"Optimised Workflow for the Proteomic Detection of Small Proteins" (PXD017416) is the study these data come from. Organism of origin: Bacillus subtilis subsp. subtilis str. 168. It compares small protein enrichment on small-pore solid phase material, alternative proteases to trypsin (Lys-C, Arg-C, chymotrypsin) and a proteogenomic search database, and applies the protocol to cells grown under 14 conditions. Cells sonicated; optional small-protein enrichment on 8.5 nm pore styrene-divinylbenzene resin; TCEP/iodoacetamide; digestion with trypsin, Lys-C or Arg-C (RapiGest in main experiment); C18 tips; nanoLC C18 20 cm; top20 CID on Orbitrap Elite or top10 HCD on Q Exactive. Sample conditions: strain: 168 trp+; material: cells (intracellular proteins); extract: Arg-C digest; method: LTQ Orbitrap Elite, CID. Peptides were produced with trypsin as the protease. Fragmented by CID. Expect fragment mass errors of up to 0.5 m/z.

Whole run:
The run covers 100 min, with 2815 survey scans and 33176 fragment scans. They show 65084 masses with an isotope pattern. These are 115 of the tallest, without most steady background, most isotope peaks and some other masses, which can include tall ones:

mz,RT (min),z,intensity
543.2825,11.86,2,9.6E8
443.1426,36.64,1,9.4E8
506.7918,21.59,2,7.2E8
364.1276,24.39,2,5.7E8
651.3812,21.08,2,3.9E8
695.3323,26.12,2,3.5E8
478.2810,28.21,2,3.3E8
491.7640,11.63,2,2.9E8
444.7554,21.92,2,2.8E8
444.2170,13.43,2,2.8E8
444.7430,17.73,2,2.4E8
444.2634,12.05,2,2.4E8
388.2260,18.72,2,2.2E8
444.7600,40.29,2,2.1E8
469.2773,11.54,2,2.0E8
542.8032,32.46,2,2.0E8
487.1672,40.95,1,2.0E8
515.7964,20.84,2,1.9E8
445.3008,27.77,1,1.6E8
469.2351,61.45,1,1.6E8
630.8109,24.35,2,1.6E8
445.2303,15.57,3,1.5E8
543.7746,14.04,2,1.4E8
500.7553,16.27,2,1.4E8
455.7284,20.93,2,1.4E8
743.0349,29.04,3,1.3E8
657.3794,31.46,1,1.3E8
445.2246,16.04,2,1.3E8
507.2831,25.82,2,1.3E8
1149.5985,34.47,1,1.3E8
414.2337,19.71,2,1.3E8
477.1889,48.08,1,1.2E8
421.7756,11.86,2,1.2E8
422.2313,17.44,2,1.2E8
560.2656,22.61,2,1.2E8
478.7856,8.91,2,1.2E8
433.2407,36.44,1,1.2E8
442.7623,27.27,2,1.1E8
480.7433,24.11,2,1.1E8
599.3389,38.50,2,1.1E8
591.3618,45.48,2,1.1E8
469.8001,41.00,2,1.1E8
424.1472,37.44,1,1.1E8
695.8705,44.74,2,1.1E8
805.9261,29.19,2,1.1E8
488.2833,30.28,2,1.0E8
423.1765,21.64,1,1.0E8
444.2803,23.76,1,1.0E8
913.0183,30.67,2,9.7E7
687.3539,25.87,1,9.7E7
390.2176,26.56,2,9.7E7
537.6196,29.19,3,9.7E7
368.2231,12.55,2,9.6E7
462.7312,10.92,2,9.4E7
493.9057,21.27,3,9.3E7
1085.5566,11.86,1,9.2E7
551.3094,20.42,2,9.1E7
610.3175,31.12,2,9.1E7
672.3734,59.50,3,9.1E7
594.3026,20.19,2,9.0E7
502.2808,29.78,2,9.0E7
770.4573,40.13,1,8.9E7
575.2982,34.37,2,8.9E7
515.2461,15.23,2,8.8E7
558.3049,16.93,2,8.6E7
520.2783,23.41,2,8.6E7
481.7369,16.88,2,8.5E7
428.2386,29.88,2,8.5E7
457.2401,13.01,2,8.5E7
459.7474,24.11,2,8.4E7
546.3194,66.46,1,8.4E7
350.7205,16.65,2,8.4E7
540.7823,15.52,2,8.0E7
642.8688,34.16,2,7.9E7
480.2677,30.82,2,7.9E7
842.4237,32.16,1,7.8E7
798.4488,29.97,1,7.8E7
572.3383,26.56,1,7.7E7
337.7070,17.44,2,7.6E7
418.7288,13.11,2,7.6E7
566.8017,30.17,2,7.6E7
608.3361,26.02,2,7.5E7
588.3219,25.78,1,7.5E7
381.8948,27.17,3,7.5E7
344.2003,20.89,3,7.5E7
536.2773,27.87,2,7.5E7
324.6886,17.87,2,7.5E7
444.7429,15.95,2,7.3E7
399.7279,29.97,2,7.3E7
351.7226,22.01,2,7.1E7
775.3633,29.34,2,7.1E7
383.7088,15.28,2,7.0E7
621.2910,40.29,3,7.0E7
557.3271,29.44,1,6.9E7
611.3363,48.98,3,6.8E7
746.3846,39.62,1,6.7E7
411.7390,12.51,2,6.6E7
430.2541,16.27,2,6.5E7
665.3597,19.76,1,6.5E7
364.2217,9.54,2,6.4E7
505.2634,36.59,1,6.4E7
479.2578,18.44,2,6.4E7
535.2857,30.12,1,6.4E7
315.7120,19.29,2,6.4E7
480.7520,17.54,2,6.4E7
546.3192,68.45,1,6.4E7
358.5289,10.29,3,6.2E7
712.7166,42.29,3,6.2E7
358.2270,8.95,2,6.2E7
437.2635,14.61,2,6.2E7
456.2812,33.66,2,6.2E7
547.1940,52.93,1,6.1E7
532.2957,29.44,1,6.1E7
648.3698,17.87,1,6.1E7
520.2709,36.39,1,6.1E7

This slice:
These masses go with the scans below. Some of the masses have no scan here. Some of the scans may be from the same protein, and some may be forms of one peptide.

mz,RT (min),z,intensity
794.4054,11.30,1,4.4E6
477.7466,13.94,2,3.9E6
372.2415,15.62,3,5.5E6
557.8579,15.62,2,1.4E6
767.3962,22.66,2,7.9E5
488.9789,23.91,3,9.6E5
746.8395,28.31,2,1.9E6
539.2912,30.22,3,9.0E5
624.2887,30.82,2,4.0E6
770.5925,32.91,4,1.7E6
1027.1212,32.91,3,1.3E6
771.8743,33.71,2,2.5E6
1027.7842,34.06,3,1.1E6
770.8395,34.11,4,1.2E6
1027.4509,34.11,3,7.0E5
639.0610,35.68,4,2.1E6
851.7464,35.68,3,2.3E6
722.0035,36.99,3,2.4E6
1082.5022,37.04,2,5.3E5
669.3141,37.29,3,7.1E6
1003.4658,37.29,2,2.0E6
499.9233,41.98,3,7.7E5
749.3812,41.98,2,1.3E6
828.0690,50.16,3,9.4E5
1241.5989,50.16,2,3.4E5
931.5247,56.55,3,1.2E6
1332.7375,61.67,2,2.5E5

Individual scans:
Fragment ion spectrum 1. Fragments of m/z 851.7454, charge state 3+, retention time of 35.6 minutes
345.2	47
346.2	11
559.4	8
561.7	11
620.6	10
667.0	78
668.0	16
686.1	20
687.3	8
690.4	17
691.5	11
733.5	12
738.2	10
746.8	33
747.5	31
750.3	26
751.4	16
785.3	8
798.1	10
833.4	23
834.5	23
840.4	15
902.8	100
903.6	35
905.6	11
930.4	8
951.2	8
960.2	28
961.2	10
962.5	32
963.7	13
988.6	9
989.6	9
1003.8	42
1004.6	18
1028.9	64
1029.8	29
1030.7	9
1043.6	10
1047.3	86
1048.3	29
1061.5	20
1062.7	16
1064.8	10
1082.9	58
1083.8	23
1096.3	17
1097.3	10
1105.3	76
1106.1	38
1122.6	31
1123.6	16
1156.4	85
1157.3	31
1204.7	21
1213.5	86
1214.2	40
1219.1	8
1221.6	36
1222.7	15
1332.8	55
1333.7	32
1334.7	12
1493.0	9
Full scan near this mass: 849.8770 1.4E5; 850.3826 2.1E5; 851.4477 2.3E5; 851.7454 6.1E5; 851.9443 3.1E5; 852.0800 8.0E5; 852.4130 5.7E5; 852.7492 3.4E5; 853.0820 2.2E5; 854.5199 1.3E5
Peak annotations: 345.2 [y3]; 559.4 [y5]; 690.4 [y6]; 905.6 [y8]; 962.5 [y9]; 1122.6 [y10]; 1332.8 [y12]; 667.0 [y12²⁺]; 746.8 [y13²⁺]; 902.8 [y16²⁺]; 960.2 [y17²⁺]; 1003.8 [y18²⁺]; 1047.3 [y19²⁺]; 1082.9 [y20²⁺]; 1156.4 [y21²⁺]; 1213.5 [y22²⁺]; 750.3 [b7]; 1061.5 [b10]; 1221.6 [b11]; 1105.3 [b20²⁺]; 833.4 [b8-H2O]; 930.4 [b9-H2O]; 751.4 [b7 iso1]; 963.7 [y9 iso1]; 1062.7 [b10 iso1]; 1123.6 [y10 iso1]; 1222.7 [b11 iso1]; 1333.7 [y12 iso1]
Top hit: KNFASSDTPLC(+57.02)PLC(+57.02)GSKMVDGIR, very strong, 99%

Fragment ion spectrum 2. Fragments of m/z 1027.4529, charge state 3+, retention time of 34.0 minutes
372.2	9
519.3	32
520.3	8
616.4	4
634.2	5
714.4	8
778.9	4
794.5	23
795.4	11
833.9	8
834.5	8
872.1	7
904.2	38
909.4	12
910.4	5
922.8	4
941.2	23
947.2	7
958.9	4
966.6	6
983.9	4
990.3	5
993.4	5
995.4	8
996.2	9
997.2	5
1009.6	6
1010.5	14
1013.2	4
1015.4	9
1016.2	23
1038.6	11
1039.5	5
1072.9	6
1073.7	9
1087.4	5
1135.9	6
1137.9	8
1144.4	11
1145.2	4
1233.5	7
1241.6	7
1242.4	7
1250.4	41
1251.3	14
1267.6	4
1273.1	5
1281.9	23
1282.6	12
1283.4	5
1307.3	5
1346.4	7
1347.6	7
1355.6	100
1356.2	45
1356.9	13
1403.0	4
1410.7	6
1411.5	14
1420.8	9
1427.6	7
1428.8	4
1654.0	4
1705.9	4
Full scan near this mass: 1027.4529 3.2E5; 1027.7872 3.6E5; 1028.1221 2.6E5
Peak annotations: 519.3 [y4]; 794.5 [y6]; 909.4 [y7]; 1038.6 [y8]; 1267.6 [y10]; 1427.6 [y11]; 714.4 [y11²⁺]; 778.9 [y12²⁺]; 872.1 [y13²⁺]; 1015.4 [y16²⁺]; 1072.9 [y17²⁺]; 1137.9 [y18²⁺]; 1250.4 [y20²⁺]; 833.9 [y20³⁺]; 1355.6 [y22²⁺]; 904.2 [y22³⁺]; 372.2 [b3]; 1654.0 [b14]; 1144.4 [b19²⁺]; 1281.9 [b21²⁺]; 616.4 [y5-H2O]; 1013.2 [b17-H2O²⁺]; 520.3 [y4 iso1]; 795.4 [y6 iso1]; 910.4 [y7 iso1]; 1039.5 [y8 iso1]
Top hit: NQEPLPKEDVSTWEC(+57.02)TKEDC(+57.02)N(+0.98)GWTR, very strong, 98%

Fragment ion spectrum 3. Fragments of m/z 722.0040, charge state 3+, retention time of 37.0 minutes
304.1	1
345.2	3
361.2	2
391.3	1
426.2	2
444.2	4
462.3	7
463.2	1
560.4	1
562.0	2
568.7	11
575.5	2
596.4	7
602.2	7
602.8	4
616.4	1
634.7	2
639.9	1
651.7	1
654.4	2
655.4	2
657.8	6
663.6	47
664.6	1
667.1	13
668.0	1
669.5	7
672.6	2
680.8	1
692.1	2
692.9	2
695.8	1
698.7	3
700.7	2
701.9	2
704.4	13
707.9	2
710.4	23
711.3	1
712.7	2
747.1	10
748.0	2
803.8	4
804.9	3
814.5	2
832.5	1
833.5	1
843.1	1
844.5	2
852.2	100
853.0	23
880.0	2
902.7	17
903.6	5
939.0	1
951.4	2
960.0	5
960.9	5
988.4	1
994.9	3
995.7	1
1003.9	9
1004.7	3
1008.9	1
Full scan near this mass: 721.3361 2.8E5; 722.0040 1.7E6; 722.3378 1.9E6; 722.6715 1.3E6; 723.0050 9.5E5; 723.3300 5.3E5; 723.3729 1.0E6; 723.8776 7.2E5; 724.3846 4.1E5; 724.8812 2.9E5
Against scan 1, the neutral mass is about 389.22 Da lighter. Shared peaks include that scan's y3, y12²⁺, y13²⁺, y16²⁺, y17²⁺ and y18²⁺. Shifted by that mass, divided by the ion's charge: scan 1's y19²⁺ to 852.2 (y15²⁺ here).
Peak annotations: 345.2 [y3]; 667.1 [y12²⁺]; 747.1 [y13²⁺]; 852.2 [y15²⁺]; 568.7 [y15³⁺]; 902.7 [y16²⁺]; 960.0 [y17²⁺]; 1003.9 [y18²⁺]; 669.5 [y18³⁺]; 462.3 [b5]; 657.8 [y12-H2O²⁺]; 463.2 [b5 iso1]
Top hit: ASSDTPLC(+57.02)PLC(+57.02)GSKMVDGIR, very strong, 99%

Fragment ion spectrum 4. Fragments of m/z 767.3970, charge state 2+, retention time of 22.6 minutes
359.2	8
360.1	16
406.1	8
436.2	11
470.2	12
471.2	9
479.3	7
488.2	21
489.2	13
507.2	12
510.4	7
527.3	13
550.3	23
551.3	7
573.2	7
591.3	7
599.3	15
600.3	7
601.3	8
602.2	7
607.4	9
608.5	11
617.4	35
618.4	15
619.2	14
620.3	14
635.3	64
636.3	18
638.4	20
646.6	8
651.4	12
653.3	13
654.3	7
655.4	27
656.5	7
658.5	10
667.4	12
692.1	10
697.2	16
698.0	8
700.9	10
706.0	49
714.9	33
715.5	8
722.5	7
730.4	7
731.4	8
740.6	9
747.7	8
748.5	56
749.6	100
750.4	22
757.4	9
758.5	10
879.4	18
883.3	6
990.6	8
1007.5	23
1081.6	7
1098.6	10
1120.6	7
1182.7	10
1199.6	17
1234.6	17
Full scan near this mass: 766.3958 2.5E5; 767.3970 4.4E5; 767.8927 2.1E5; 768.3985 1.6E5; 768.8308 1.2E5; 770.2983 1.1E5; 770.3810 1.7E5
Peak annotations: 436.2 [y4]; 651.4 [y6]; 879.4 [y8]; 1007.5 [y9]; 1120.6 [y10]; 1234.6 [y11]; 667.4 [y12²⁺]; 527.3 [b5]; 655.4 [b6]; 1098.6 [b10]; 1199.6 [b11]; 990.6 [y9-NH3]; 510.4 [b5-NH3]; 638.4 [b6-NH3]; 1081.6 [b10-NH3]; 1182.7 [b11-NH3]; 706.0 [b13-H2O²⁺]; 714.9 [b13²⁺ or y13-H2O²⁺]; 758.5 [p-H2O²⁺]; 656.5 [b6 iso1]
Top hit: SLVNLQNNSQTKTS, very strong, 99%

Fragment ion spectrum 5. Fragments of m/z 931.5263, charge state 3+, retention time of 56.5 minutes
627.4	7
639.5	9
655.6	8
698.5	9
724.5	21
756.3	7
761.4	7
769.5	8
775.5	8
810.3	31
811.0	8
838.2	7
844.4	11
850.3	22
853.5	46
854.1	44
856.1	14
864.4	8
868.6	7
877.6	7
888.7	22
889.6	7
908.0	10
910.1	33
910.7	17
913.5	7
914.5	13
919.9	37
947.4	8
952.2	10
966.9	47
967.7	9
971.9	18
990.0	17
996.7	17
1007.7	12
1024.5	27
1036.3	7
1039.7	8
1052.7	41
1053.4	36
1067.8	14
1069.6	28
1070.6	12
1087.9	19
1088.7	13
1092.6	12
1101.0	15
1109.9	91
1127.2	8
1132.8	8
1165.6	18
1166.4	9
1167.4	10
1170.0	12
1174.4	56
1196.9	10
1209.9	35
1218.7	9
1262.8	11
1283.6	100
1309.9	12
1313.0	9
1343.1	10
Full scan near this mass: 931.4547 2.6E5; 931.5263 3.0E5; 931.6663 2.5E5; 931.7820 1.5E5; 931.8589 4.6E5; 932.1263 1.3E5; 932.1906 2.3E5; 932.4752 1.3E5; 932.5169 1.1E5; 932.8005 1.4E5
Peak annotations: 996.7 [y9]; 1067.8 [y10]; 1196.9 [y11]; 1309.9 [y12]; 655.6 [y12²⁺]; 853.5 [y16²⁺]; 910.1 [y17²⁺]; 966.9 [y18²⁺]; 1024.5 [y19²⁺]; 1052.7 [y20²⁺]; 1109.9 [y21²⁺]; 1174.4 [y22²⁺]; 1209.9 [y23²⁺]; 856.1 [y24³⁺]; 1069.6 [b10-H2O]; 844.4 [b8-NH3 or y16-H2O²⁺]; 1283.6 [y24²⁺ or b12]
Top hit: QVFAENGDLIPVTVIEAAPNVVLQKK, very strong, 99%

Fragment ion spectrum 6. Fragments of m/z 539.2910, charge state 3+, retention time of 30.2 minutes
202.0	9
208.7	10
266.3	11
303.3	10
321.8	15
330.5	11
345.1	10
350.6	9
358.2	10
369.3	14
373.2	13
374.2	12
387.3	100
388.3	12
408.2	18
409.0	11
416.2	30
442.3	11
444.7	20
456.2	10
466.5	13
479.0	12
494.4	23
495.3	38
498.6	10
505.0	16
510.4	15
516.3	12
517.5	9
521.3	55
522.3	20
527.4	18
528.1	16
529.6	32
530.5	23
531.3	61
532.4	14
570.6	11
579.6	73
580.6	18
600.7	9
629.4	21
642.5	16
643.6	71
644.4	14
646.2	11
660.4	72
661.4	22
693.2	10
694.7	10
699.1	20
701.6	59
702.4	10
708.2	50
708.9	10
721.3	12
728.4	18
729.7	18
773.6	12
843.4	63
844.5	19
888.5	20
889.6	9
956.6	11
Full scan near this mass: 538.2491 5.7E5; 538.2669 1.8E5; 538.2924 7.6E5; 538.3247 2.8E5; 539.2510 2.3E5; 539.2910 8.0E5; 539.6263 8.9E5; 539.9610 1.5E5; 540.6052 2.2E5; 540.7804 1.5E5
Peak annotations: 303.3 [y2]; 416.2 [y3]; 208.7 [y3²⁺]; 531.3 [y4]; 660.4 [y5]; 773.6 [y6]; 387.3 [y6²⁺]; 888.5 [y7]; 444.7 [y7²⁺]; 494.4 [y8²⁺]; 579.6 [y10²⁺]; 643.6 [y11²⁺]; 708.2 [y12²⁺]; 516.3 [b5]; 629.4 [b6]; 728.4 [b7]; 843.4 [b8]; 956.6 [b9]; 479.0 [b9²⁺]; 442.3 [b4-NH3]; 532.4 [y4 iso1]; 661.4 [y5 iso1]; 844.5 [b8 iso1]; 889.6 [y7 iso1]
Top hit: SNEKGLVDLEDLKR, very strong, 99%

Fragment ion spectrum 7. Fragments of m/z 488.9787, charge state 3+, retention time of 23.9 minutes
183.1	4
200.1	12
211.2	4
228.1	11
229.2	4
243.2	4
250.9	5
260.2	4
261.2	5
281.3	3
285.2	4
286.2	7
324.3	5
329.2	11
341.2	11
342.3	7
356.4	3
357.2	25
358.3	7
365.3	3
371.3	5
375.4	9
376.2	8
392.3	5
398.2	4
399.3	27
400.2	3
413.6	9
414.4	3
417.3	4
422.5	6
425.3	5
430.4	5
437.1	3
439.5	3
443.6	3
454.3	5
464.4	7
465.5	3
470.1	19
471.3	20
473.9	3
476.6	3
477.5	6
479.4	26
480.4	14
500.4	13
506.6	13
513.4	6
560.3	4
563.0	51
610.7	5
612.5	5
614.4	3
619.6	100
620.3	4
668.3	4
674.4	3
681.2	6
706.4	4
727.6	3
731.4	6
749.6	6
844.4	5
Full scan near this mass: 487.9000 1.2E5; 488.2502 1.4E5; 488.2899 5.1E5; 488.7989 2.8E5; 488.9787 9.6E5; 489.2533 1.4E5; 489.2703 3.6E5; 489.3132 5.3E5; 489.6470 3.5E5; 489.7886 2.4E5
Peak annotations: 500.4 [y5]; 357.2 [y7²⁺]; 506.6 [y10²⁺]; 563.0 [y11²⁺]; 619.6 [y12²⁺]; 413.6 [y12³⁺]; 228.1 [b2]; 341.2 [b3]; 454.3 [b4]; 329.2 [y3-NH3]; 200.1 [a2]
Top hit: NLLLIKGNVPGAKK, strong, 90%

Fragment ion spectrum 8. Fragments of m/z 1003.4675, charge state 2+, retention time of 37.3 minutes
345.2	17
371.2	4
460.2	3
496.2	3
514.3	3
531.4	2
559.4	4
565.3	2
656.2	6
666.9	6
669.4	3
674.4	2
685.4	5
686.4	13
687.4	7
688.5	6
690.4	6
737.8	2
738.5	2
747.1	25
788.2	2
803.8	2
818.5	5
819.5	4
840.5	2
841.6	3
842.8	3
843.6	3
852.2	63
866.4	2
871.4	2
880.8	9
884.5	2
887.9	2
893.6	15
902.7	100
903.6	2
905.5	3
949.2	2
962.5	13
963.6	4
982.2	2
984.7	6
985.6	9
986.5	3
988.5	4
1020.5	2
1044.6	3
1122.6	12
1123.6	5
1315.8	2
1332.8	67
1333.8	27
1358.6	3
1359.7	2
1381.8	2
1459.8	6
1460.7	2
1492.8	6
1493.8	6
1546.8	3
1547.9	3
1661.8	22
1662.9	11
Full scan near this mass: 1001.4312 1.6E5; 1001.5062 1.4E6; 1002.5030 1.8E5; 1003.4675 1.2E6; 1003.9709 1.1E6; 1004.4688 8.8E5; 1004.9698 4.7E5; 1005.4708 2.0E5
Relative to scan 3, this peptide measures about 158.07 Da lighter. Shared peaks include scan 3's y3, y12²⁺, y13²⁺, y15²⁺ and y16²⁺.
Peak annotations: 345.2 [y3]; 460.2 [y4]; 559.4 [y5]; 690.4 [y6]; 818.5 [y7]; 905.5 [y8]; 962.5 [y9]; 1122.6 [y10]; 1332.8 [y12]; 666.9 [y12²⁺]; 1492.8 [y13]; 747.1 [y13²⁺]; 852.2 [y15²⁺]; 902.7 [y16²⁺]; 514.3 [b5]; 674.4 [b6]; 884.5 [b8]; 1044.6 [b9]; 1546.8 [b14]; 1661.8 [b15]; 1315.8 [y12-NH3]; 893.6 [y16-H2O²⁺]; 496.2 [b5-H2O]; 656.2 [b6-H2O]; 866.4 [b8-H2O]; 963.6 [y9 iso1]; 1123.6 [y10 iso1]; 1333.8 [y12 iso1]; 1493.8 [y13 iso1]; 1547.9 [b14 iso1]; 1662.9 [b15 iso1]
Top hit: SDTPLC(+57.02)PLC(+57.02)GSKMVDGIR, strong, 90%

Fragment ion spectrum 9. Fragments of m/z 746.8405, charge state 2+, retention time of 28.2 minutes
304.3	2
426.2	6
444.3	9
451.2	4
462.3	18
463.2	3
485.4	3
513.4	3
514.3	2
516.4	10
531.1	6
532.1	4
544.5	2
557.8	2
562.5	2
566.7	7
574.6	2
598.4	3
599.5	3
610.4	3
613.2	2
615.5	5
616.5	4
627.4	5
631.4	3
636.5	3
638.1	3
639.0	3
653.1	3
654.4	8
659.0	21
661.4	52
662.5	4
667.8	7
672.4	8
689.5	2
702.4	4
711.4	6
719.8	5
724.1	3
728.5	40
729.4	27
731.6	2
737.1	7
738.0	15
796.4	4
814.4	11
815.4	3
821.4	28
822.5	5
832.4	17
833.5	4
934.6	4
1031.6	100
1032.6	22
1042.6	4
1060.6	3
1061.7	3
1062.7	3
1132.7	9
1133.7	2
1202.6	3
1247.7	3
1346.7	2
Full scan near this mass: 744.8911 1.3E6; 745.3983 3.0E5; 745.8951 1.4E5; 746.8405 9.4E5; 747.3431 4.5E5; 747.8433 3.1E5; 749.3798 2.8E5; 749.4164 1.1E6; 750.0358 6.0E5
Peak annotations: 451.2 [y4]; 661.4 [y6]; 821.4 [y7]; 934.6 [y8]; 1031.6 [y9]; 516.4 [y9²⁺]; 1132.7 [y10]; 1247.7 [y11]; 711.4 [y13²⁺]; 462.3 [b5]; 672.4 [b7]; 832.4 [b8]; 1042.6 [b10]; 1202.6 [b11]; 1346.7 [b13]; 659.0 [y12-H2O²⁺]; 444.3 [b5-H2O]; 654.4 [b7-H2O]; 814.4 [b8-H2O]; 738.0 [p-H2O²⁺]; 463.2 [b5 iso1]; 662.5 [y6 iso1]; 815.4 [b8-H2O iso1]; 822.5 [y7 iso1]; 833.5 [b8 iso1]; 1032.6 [y9 iso1]; 1133.7 [y10 iso1]
Top hit: ASSDTPLC(+57.02)PLC(+57.02)GSK, very strong, 99%

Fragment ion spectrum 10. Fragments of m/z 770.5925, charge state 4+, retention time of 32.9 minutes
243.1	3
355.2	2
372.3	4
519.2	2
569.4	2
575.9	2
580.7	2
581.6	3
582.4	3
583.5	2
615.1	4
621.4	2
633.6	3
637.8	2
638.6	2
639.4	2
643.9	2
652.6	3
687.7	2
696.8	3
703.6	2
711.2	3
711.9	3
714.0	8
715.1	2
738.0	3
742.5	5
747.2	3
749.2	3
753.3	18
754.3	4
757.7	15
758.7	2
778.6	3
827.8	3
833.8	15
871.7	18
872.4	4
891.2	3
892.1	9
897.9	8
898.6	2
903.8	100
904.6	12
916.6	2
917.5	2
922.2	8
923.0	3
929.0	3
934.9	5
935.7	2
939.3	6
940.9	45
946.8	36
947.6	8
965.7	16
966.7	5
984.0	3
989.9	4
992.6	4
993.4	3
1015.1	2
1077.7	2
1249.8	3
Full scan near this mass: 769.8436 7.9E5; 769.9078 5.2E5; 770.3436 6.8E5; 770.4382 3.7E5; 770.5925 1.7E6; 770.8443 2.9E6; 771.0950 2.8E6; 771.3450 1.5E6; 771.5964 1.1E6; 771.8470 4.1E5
Compared with scan 2, the neutral mass is about 1.00 Da lighter. Shared peaks include scan 2's b3, y11²⁺, y13²⁺, y16²⁺, y20³⁺ and y22³⁺.
Peak annotations: 714.0 [y11²⁺]; 871.7 [y13²⁺]; 922.2 [y14²⁺]; 965.7 [y15²⁺]; 1015.1 [y16²⁺]; 833.8 [y20³⁺]; 903.8 [y22³⁺]; 946.8 [y23³⁺]; 243.1 [b2]; 372.3 [b3]; 582.4 [b5]; 355.2 [b3-NH3]; 940.9 [y23-H2O³⁺ or y23-NH3³⁺]
Top hit: NQEPLPKEDVSTWEC(+57.02)TKEDC(+57.02)NGWTR, very strong, 99%

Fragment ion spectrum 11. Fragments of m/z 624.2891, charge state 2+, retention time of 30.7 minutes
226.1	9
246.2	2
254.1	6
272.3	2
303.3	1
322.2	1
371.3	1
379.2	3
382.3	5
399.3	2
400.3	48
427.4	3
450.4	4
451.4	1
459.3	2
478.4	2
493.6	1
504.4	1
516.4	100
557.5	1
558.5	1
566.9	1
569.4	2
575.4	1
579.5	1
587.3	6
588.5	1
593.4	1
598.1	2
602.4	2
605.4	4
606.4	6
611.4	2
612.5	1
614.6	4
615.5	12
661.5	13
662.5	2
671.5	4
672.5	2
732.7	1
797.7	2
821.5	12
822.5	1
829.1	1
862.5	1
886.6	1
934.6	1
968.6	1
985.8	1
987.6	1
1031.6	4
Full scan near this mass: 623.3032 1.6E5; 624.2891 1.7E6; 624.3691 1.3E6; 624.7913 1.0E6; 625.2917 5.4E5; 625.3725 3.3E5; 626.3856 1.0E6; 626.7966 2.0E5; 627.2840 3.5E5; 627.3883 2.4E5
Compared with scan 9, the neutral mass is about 245.10 Da lighter. The peaks in common include scan 9's y6, y7, y9 and y9²⁺. Moved by the same mass: scan 9's b7 to 427.4 (b4 here), b8 to 587.3 (b5 here).
Peak annotations: 661.5 [y6]; 821.5 [y7]; 1031.6 [y9]; 516.4 [y9²⁺]; 427.4 [b4]; 587.3 [b5]; 569.4 [b5-H2O]; 615.5 [p-H2O²⁺]; 588.5 [b5 iso1]; 662.5 [y6 iso1]; 822.5 [y7 iso1]
Top hit: DTPLC(+57.02)PLC(+57.02)GSK, very strong, 99%

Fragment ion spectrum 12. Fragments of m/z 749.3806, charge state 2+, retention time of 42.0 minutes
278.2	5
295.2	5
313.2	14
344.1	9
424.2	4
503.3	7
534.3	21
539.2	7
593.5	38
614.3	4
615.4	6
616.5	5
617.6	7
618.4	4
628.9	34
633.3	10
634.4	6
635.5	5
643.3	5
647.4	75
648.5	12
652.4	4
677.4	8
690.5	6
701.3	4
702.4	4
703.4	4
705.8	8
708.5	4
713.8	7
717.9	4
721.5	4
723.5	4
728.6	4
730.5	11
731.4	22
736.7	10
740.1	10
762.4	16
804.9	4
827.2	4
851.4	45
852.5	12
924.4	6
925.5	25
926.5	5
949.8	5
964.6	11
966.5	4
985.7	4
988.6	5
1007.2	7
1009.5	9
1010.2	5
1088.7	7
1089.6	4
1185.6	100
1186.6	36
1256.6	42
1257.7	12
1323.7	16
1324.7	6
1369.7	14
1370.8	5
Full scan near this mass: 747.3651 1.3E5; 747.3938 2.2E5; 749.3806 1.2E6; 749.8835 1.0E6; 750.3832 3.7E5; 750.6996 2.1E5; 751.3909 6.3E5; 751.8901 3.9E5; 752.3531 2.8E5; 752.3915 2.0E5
Peak annotations: 534.3 [y4]; 647.4 [y5]; 762.4 [y6]; 925.5 [y7]; 1185.6 [y9]; 593.5 [y9²⁺]; 1256.6 [y10]; 628.9 [y10²⁺]; 1369.7 [y11]; 313.2 [b3]; 851.4 [b7]; 964.6 [b8]; 1323.7 [b11]; 295.2 [b3-H2O]; 708.5 [a6]; 648.5 [y5 iso1]; 852.5 [b7 iso1]; 926.5 [y7 iso1]; 1186.6 [y9 iso1]; 1257.7 [y10 iso1]; 1324.7 [b11 iso1]; 1370.8 [y11 iso1]
Top hit: KLAPYYDLPFDR, strong, 90%

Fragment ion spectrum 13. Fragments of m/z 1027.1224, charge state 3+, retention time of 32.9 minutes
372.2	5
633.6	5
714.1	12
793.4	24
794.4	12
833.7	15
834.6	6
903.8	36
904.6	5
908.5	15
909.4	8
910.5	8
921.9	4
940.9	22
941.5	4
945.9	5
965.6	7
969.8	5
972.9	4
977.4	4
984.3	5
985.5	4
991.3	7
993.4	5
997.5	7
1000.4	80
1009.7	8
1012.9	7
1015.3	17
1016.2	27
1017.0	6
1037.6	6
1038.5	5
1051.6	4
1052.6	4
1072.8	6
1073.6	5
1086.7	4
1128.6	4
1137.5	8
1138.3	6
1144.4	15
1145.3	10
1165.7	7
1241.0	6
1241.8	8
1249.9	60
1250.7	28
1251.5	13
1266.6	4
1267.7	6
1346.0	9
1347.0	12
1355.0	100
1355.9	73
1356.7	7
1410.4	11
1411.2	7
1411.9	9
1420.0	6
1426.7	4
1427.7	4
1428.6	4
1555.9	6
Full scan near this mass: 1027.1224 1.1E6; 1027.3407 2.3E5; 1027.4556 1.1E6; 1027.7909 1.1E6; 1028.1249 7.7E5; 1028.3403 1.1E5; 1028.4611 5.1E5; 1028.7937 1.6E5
Same neutral mass as scan 10, at another charge and at about the same time. The peaks in common include that scan's b3, y11²⁺, y14²⁺, y15²⁺, y16²⁺, y20³⁺ and y22³⁺.
Peak annotations: 793.4 [y6]; 908.5 [y7]; 1037.6 [y8]; 1266.6 [y10]; 1426.7 [y11]; 714.1 [y11²⁺]; 921.9 [y14²⁺]; 965.6 [y15²⁺]; 1015.3 [y16²⁺]; 1249.9 [y20²⁺]; 833.7 [y20³⁺]; 1355.0 [y22²⁺]; 903.8 [y22³⁺]; 372.2 [b3]; 1051.6 [b9]; 1086.7 [b18²⁺]; 1144.4 [b19²⁺]; 1410.4 [y23-H2O²⁺]; 1346.0 [y22-NH3²⁺ or y22-H2O²⁺]; 794.4 [y6 iso1]; 909.4 [y7 iso1]; 1427.7 [y11 iso1]
Top hit: NQEPLPKEDVSTWEC(+57.02)TKEDC(+57.02)NGWTR, very strong, 99%

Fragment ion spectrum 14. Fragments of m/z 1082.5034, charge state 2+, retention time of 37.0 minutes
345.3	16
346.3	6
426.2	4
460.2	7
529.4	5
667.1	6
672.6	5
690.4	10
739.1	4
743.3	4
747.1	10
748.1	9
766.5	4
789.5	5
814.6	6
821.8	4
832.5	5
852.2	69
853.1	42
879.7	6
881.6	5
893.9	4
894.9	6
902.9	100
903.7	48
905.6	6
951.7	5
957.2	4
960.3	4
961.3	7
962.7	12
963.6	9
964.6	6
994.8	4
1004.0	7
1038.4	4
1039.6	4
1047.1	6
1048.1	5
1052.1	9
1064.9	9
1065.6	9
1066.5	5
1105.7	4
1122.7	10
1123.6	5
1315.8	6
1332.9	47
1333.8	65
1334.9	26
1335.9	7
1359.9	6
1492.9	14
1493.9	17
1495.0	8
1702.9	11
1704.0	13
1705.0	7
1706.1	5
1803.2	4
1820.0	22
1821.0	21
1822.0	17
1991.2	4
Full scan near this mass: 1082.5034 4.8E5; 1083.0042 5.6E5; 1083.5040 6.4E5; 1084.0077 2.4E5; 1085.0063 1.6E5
The same neutral mass as scan 3, in a different charge state and at about the same time. The peaks in common include that scan's y3, y12²⁺, y13²⁺, y15²⁺, y16²⁺, y17²⁺ and y18²⁺.
Peak annotations: 345.3 [y3]; 690.4 [y6]; 905.6 [y8]; 962.7 [y9]; 1122.7 [y10]; 1332.9 [y12]; 667.1 [y12²⁺]; 1492.9 [y13]; 747.1 [y13²⁺]; 1702.9 [y15]; 852.2 [y15²⁺]; 902.9 [y16²⁺]; 960.3 [y17²⁺]; 1004.0 [y18²⁺]; 1047.1 [y19²⁺]; 832.5 [b8]; 1820.0 [b17]; 1105.7 [y10-NH3]; 1315.8 [y12-NH3]; 814.6 [b8-H2O]; 963.6 [y9 iso1]; 1123.6 [y10 iso1]; 1704.0 [y15 iso1]; 1821.0 [b17 iso1]
Top hit: ASSDTPLC(+57.02)PLC(+57.02)GSKMVDGIR, very strong, 99%

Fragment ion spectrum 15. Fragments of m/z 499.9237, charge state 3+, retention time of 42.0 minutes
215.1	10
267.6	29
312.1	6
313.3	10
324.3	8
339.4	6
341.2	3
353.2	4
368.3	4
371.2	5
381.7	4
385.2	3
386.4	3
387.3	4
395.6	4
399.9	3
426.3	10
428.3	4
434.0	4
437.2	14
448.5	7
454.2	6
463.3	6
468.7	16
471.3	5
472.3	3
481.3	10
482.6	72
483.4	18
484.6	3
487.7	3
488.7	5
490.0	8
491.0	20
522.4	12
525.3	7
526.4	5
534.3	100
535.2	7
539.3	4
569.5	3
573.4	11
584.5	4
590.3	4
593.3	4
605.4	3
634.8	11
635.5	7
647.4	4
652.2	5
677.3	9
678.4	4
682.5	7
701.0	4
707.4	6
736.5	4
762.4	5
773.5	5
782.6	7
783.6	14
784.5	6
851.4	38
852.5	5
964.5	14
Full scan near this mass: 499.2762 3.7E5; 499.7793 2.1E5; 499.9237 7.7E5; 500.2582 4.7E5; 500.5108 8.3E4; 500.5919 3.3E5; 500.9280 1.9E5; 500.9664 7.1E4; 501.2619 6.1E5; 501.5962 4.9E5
The same neutral mass as scan 12, in a different charge state and at about the same time. Shared peaks include that scan's b3, b7, b8, y4, y5, y6 and y9²⁺.
Peak annotations: 437.2 [y3]; 534.3 [y4]; 267.6 [y4²⁺]; 647.4 [y5]; 324.3 [y5²⁺]; 762.4 [y6]; 381.7 [y6²⁺]; 463.3 [y7²⁺]; 593.3 [y9²⁺]; 313.3 [b3]; 573.4 [b5]; 736.5 [b6]; 851.4 [b7]; 426.3 [b7²⁺]; 964.5 [b8]; 482.6 [b8²⁺]; 522.4 [b9-H2O²⁺]; 535.2 [y4 iso1]; 852.5 [b7 iso1]
Top hit: KLAPYYDLPFDR, strong, 90%

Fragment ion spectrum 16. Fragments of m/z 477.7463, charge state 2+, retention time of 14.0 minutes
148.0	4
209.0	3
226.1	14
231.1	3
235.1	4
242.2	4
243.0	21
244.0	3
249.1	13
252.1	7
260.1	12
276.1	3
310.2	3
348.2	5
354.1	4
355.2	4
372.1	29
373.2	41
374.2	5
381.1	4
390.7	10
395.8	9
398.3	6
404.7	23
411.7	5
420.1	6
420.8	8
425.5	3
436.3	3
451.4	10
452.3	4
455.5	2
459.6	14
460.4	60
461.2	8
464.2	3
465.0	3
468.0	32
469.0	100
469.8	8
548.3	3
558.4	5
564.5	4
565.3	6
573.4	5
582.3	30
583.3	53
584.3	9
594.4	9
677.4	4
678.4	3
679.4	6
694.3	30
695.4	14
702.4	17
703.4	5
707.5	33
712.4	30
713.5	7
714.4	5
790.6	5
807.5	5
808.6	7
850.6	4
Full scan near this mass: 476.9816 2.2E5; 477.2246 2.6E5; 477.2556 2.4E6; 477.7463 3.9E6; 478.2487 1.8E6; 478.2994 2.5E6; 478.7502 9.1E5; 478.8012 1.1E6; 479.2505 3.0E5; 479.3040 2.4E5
Compared with scan 10, this peptide measures about 2124.86 Da lighter. Shared peaks include that scan's b2, b3 and b5.
Peak annotations: 148.0 [y1]; 276.1 [y2]; 373.2 [y3]; 583.3 [y5]; 712.4 [y6]; 243.0 [b2]; 372.1 [b3]; 582.3 [b5]; 679.4 [b6]; 807.5 [b7]; 226.1 [b2-NH3]; 354.1 [b3-H2O]; 469.0 [p-H2O²⁺]; 374.2 [y3 iso1]; 584.3 [y5 iso1]; 713.5 [y6 iso1]
Top hit: NQEPLPKE, very strong, 99%

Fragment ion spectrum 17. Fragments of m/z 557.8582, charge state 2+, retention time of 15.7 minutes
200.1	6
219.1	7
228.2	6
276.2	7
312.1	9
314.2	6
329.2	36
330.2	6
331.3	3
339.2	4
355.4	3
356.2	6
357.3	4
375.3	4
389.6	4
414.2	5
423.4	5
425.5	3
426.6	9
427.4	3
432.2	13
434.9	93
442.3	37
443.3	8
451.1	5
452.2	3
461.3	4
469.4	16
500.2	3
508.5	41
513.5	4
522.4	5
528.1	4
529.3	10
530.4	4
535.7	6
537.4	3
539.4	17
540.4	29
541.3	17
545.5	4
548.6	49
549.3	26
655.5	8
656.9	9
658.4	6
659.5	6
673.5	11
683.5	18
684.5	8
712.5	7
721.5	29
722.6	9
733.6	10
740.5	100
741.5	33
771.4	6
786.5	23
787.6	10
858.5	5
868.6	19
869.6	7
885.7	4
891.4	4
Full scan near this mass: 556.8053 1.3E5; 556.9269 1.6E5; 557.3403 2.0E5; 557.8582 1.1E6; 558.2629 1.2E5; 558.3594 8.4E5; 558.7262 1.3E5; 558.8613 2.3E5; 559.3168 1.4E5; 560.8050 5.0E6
Peak annotations: 329.2 [y3]; 442.3 [y4]; 683.5 [y6]; 740.5 [y7]; 868.6 [y8]; 434.9 [y8²⁺]; 508.5 [y9²⁺]; 375.3 [b3]; 432.2 [b4]; 673.5 [b6]; 786.5 [b7]; 312.1 [y3-NH3]; 414.2 [b4-H2O]; 655.5 [b6-H2O]; 219.1 [a2]; 548.6 [p-H2O²⁺]; 443.3 [y4 iso1]; 684.5 [y6 iso1]; 741.5 [y7 iso1]; 787.6 [b7 iso1]; 869.6 [y8 iso1]
Top hit: VFKGKLLPGR, very strong, 99%

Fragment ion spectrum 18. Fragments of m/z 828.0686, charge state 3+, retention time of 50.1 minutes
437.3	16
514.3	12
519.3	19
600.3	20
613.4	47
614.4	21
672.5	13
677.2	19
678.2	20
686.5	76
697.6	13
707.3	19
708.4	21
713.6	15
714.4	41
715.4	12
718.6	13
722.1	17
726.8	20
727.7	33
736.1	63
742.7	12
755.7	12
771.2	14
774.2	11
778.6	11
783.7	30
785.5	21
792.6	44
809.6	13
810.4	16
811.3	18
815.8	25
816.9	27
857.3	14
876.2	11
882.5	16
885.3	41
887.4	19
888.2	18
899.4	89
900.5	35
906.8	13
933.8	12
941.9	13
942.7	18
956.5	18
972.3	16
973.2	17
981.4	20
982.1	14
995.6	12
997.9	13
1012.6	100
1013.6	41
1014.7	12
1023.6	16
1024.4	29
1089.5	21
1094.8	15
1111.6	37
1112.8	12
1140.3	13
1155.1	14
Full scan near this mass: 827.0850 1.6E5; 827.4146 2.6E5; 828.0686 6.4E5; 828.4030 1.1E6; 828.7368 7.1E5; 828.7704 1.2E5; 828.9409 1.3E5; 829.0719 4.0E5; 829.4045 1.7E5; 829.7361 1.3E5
Peak annotations: 437.3 [y3]; 600.3 [y4]; 714.4 [y5]; 785.5 [y6]; 899.4 [y7]; 1012.6 [y8]; 1111.6 [y9]; 713.6 [y12²⁺]; 956.5 [b10]; 686.5 [b14²⁺]; 736.1 [b15²⁺]; 792.6 [b16²⁺]; 885.3 [b18²⁺]; 1023.6 [b20²⁺]; 995.6 [y8-NH3]; 876.2 [b18-H2O²⁺]; 715.4 [y5 iso1]; 900.5 [y7 iso1]; 1013.6 [y8 iso1]; 1112.8 [y9 iso1]
Top hit: SMGPDGLKAVTENAVLNANYMMR, very strong, 99%

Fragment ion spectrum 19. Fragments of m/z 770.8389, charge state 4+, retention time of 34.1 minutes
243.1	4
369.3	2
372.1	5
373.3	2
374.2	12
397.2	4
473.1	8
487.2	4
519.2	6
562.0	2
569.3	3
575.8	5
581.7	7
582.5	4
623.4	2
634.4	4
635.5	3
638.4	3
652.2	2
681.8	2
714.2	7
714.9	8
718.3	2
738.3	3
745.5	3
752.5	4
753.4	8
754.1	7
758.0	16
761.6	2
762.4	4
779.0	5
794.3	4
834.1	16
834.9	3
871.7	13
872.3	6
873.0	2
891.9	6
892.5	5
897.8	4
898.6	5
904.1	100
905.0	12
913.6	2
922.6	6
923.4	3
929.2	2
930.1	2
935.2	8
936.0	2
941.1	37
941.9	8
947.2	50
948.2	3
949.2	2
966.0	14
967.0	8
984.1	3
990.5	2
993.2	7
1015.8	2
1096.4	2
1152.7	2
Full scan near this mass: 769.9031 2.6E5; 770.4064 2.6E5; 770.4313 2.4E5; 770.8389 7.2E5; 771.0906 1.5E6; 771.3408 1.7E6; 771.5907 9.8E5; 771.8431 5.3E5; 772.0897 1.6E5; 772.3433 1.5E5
The same neutral mass as scan 2, in a different charge state and at about the same time. The peaks in common include scan 2's b3, y4, y6, y12²⁺, y20³⁺ and y22³⁺.
Peak annotations: 519.2 [y4]; 794.3 [y6]; 779.0 [y12²⁺]; 922.6 [y14²⁺]; 966.0 [y15²⁺]; 834.1 [y20³⁺]; 904.1 [y22³⁺]; 947.2 [y23³⁺]; 243.1 [b2]; 372.1 [b3]; 871.7 [y21³⁺ or y13²⁺]
Top hit: NQEPLPKEDVSTWEC(+57.02)TKEDC(+57.02)N(+0.98)GWTR, strong, 95%

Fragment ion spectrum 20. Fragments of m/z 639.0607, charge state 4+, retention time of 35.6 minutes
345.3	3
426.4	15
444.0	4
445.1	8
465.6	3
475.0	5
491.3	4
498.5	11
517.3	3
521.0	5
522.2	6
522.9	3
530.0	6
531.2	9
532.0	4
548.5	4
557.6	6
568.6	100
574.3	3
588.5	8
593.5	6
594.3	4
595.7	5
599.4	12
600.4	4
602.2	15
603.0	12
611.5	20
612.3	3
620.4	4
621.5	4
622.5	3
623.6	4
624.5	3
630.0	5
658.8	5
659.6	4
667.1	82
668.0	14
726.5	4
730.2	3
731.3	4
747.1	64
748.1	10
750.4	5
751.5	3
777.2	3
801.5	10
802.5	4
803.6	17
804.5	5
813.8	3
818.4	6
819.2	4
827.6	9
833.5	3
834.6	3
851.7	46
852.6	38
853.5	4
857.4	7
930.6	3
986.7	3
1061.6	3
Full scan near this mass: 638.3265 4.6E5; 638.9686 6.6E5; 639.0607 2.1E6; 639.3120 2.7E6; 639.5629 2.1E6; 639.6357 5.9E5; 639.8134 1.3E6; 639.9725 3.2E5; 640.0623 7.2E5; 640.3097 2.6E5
The same neutral mass as scan 1, at another charge and at about the same time. The peaks in common include scan 1's b7, b10, y3, y12²⁺ and y13²⁺.
Peak annotations: 345.3 [y3]; 818.4 [y7]; 667.1 [y12²⁺]; 747.1 [y13²⁺]; 498.5 [y13³⁺]; 803.6 [y14²⁺]; 851.7 [y15²⁺]; 568.6 [y15³⁺]; 750.4 [b7]; 426.4 [b8²⁺]; 1061.6 [b10]; 611.5 [b11²⁺]; 801.5 [y7-NH3]; 531.2 [b5-NH3 or b10²⁺]; 602.2 [y16³⁺ or b11-H2O²⁺]; 751.5 [b7 iso1]; 802.5 [y7-NH3 iso1]
Top hit: KNFASSDTPLC(+57.02)PLC(+57.02)GSKMVDGIR, strong, 90%

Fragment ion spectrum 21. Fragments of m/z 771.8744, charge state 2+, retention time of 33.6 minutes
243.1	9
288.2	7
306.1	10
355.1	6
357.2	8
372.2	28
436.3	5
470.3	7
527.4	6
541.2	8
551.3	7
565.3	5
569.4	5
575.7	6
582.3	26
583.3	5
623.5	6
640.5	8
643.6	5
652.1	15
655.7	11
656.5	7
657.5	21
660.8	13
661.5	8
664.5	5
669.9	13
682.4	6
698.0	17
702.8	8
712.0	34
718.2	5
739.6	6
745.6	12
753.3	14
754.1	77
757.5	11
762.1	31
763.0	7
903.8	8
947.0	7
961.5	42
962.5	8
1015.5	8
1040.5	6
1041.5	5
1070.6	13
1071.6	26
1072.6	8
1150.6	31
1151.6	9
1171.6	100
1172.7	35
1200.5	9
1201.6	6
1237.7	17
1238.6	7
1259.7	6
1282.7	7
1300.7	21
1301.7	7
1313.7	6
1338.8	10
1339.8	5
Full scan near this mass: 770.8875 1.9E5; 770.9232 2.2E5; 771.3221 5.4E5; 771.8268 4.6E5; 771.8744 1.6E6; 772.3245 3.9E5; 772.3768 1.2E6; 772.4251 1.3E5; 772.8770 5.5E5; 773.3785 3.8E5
Against scan 16, the neutral mass is about 588.26 Da heavier. Recurring here: that scan's b2, b3 and b5. Moved by the same mass: scan 16's y3 to 961.5 (y8 here), y5 to 1171.6 (y10 here), y6 to 1300.7 (y11 here).
Peak annotations: 306.1 [y2]; 961.5 [y8]; 1171.6 [y10]; 1300.7 [y11]; 243.1 [b2]; 372.2 [b3]; 582.3 [b5]; 1150.6 [b10]; 1237.7 [b11]; 1338.8 [b12]; 669.9 [b12²⁺]; 288.2 [y2-H2O]; 1282.7 [y11-H2O]; 355.1 [b3-NH3]; 565.3 [b5-NH3]; 661.5 [b6-H2O]; 583.3 [b5 iso1]; 962.5 [y8 iso1]; 1151.6 [b10 iso1]; 1172.7 [y10 iso1]; 1238.6 [b11 iso1]; 1301.7 [y11 iso1]; 1339.8 [b12 iso1]
Top hit: NQEPLPKEDVSTW, very strong, 99%

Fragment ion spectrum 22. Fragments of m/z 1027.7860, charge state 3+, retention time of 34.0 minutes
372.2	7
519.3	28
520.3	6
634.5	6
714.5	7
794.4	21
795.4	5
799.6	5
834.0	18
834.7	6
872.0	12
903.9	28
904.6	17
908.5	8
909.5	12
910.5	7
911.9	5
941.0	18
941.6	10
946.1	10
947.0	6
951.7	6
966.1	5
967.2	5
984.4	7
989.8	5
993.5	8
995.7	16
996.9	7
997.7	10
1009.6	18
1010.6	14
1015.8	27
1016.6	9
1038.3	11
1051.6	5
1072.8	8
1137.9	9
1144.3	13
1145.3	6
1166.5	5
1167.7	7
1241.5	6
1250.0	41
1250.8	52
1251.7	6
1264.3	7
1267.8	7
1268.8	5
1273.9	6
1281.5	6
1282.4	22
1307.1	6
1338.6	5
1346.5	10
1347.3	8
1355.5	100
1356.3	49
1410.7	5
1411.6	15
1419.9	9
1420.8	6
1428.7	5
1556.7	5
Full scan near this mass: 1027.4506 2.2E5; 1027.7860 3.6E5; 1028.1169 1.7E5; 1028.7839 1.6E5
Peak annotations: 519.3 [y4]; 794.4 [y6]; 909.5 [y7]; 1038.3 [y8]; 1166.5 [y9]; 1267.8 [y10]; 714.5 [y11²⁺]; 1556.7 [y12]; 872.0 [y13²⁺]; 966.1 [y15²⁺]; 1015.8 [y16²⁺]; 1072.8 [y17²⁺]; 1137.9 [y18²⁺]; 1250.0 [y20²⁺]; 834.0 [y20³⁺]; 1355.5 [y22²⁺]; 903.9 [y22³⁺]; 1419.9 [y23²⁺]; 372.2 [b3]; 1051.6 [b9]; 1338.6 [b12]; 1144.3 [b19²⁺]; 1281.5 [b21²⁺]; 908.5 [a8]; 520.3 [y4 iso1]; 795.4 [y6 iso1]; 910.5 [y7 iso1]; 1268.8 [y10 iso1]
Top hit: NQEPLPKEDVSTWEC(+57.02)TKEDC(+57.02)N(+0.98)GWTR with an M+1 precursor, strong, 90%

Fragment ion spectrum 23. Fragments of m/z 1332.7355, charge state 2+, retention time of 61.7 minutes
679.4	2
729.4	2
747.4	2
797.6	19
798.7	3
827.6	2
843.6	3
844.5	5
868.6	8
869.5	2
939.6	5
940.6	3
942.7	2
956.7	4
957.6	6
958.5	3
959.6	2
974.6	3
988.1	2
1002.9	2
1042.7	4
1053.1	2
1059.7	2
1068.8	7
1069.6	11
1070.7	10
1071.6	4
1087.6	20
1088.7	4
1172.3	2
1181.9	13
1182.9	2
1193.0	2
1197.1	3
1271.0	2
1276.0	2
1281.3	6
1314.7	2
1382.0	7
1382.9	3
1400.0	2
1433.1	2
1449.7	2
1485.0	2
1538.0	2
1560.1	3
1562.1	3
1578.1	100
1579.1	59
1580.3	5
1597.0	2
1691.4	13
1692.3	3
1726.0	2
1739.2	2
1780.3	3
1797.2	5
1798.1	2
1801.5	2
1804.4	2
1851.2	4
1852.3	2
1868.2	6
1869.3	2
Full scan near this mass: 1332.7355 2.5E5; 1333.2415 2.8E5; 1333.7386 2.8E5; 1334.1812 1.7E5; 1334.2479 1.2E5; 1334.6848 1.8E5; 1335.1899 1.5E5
Compared with scan 5, this peptide measures about 128.10 Da lighter. Moved by the same mass: that scan's y9 to 868.6 (y8 here), y10 to 939.6 (y9 here), y11 to 1068.8 (y10 here), y12 to 1181.9 (y11 here).
Peak annotations: 797.6 [y7]; 868.6 [y8]; 939.6 [y9]; 1068.8 [y10]; 1181.9 [y11]; 1382.0 [y13]; 1578.1 [y15]; 1691.4 [y16]; 974.6 [b9]; 1087.6 [b10]; 1726.0 [b16]; 1797.2 [b17]; 1868.2 [b18]; 1560.1 [y15-H2O]; 843.6 [b8-H2O]; 844.5 [b8-NH3]; 956.7 [b9-H2O]; 957.6 [b9-NH3]; 1069.6 [b10-H2O]; 1851.2 [b18-NH3]; 798.7 [y7 iso1]; 869.5 [y8 iso1]; 940.6 [y9 iso1]; 958.5 [b9-NH3 iso1]; 1088.7 [b10 iso1]; 1182.9 [y11 iso1]; 1382.9 [y13 iso1]; 1579.1 [y15 iso1]; 1692.3 [y16 iso1]; 1798.1 [b17 iso1]; 1852.3 [b18-NH3 iso1]; 1869.3 [b18 iso1]
Top hit: QVFAENGDLIPVTVIEAAPNVVLQK, strong, 90%

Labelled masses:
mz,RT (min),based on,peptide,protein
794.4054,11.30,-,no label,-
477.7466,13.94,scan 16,NQEPLPKE,ydjO
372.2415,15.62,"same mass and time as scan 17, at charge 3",VFKGKLLPGR,rplC
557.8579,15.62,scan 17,VFKGKLLPGR,rplC
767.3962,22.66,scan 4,SLVNLQNNSQTKTS,ydjO
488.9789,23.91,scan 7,NLLLIKGNVPGAKK,rplC
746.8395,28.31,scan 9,ASSDTPLC(+57.02)PLC(+57.02)GSK,ydjO
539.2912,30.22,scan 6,SNEKGLVDLEDLKR,gcvPB
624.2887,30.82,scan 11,DTPLC(+57.02)PLC(+57.02)GSK,ydjO
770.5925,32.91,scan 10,NQEPLPKEDVSTWEC(+57.02)TKEDC(+57.02)NGWTR,ydjO
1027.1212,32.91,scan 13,NQEPLPKEDVSTWEC(+57.02)TKEDC(+57.02)NGWTR,ydjO
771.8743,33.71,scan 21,NQEPLPKEDVSTW,ydjO
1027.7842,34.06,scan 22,NQEPLPKEDVSTWEC(+57.02)TKEDC(+57.02)N(+0.98)GWTR with an M+1 precursor,ydjO
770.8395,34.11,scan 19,NQEPLPKEDVSTWEC(+57.02)TKEDC(+57.02)N(+0.98)GWTR,ydjO
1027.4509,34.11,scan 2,NQEPLPKEDVSTWEC(+57.02)TKEDC(+57.02)N(+0.98)GWTR,ydjO
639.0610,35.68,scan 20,KNFASSDTPLC(+57.02)PLC(+57.02)GSKMVDGIR,ydjO
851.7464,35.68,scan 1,KNFASSDTPLC(+57.02)PLC(+57.02)GSKMVDGIR,ydjO
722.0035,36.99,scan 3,ASSDTPLC(+57.02)PLC(+57.02)GSKMVDGIR,ydjO
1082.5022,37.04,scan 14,ASSDTPLC(+57.02)PLC(+57.02)GSKMVDGIR,ydjO
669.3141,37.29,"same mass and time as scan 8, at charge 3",SDTPLC(+57.02)PLC(+57.02)GSKMVDGIR,ydjO
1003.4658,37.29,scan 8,SDTPLC(+57.02)PLC(+57.02)GSKMVDGIR,ydjO
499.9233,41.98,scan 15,KLAPYYDLPFDR,gcvPB
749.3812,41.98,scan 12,KLAPYYDLPFDR,gcvPB
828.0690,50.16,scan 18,SMGPDGLKAVTENAVLNANYMMR,gcvPB
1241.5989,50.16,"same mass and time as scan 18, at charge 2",SMGPDGLKAVTENAVLNANYMMR,gcvPB
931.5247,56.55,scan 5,QVFAENGDLIPVTVIEAAPNVVLQKK,rplC
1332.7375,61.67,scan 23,QVFAENGDLIPVTVIEAAPNVVLQK,rplC

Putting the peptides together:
- Scans 1, 2, 3, 4, 8, 9, 10, 11, 13, 14, 16, 19, 20, 21 and 22: 9 peptides of Uncharacterized protein YdjO (ydjO, O34759). These scans cover residues 8-69 of its 69 residues.
- Scans 5, 7, 17 and 23: 4 peptides of Large ribosomal subunit protein uL3 (rplC, P42920). These scans cover residues 14-39, 154-163 and 184-197 of its 209 residues.
- Scans 6, 12, 15 and 18: 3 peptides of Probable glycine dehydrogenase (decarboxylating) subunit 2 (gcvPB, P54377). These scans cover residues 192-205 and 343-377 of its 488 residues.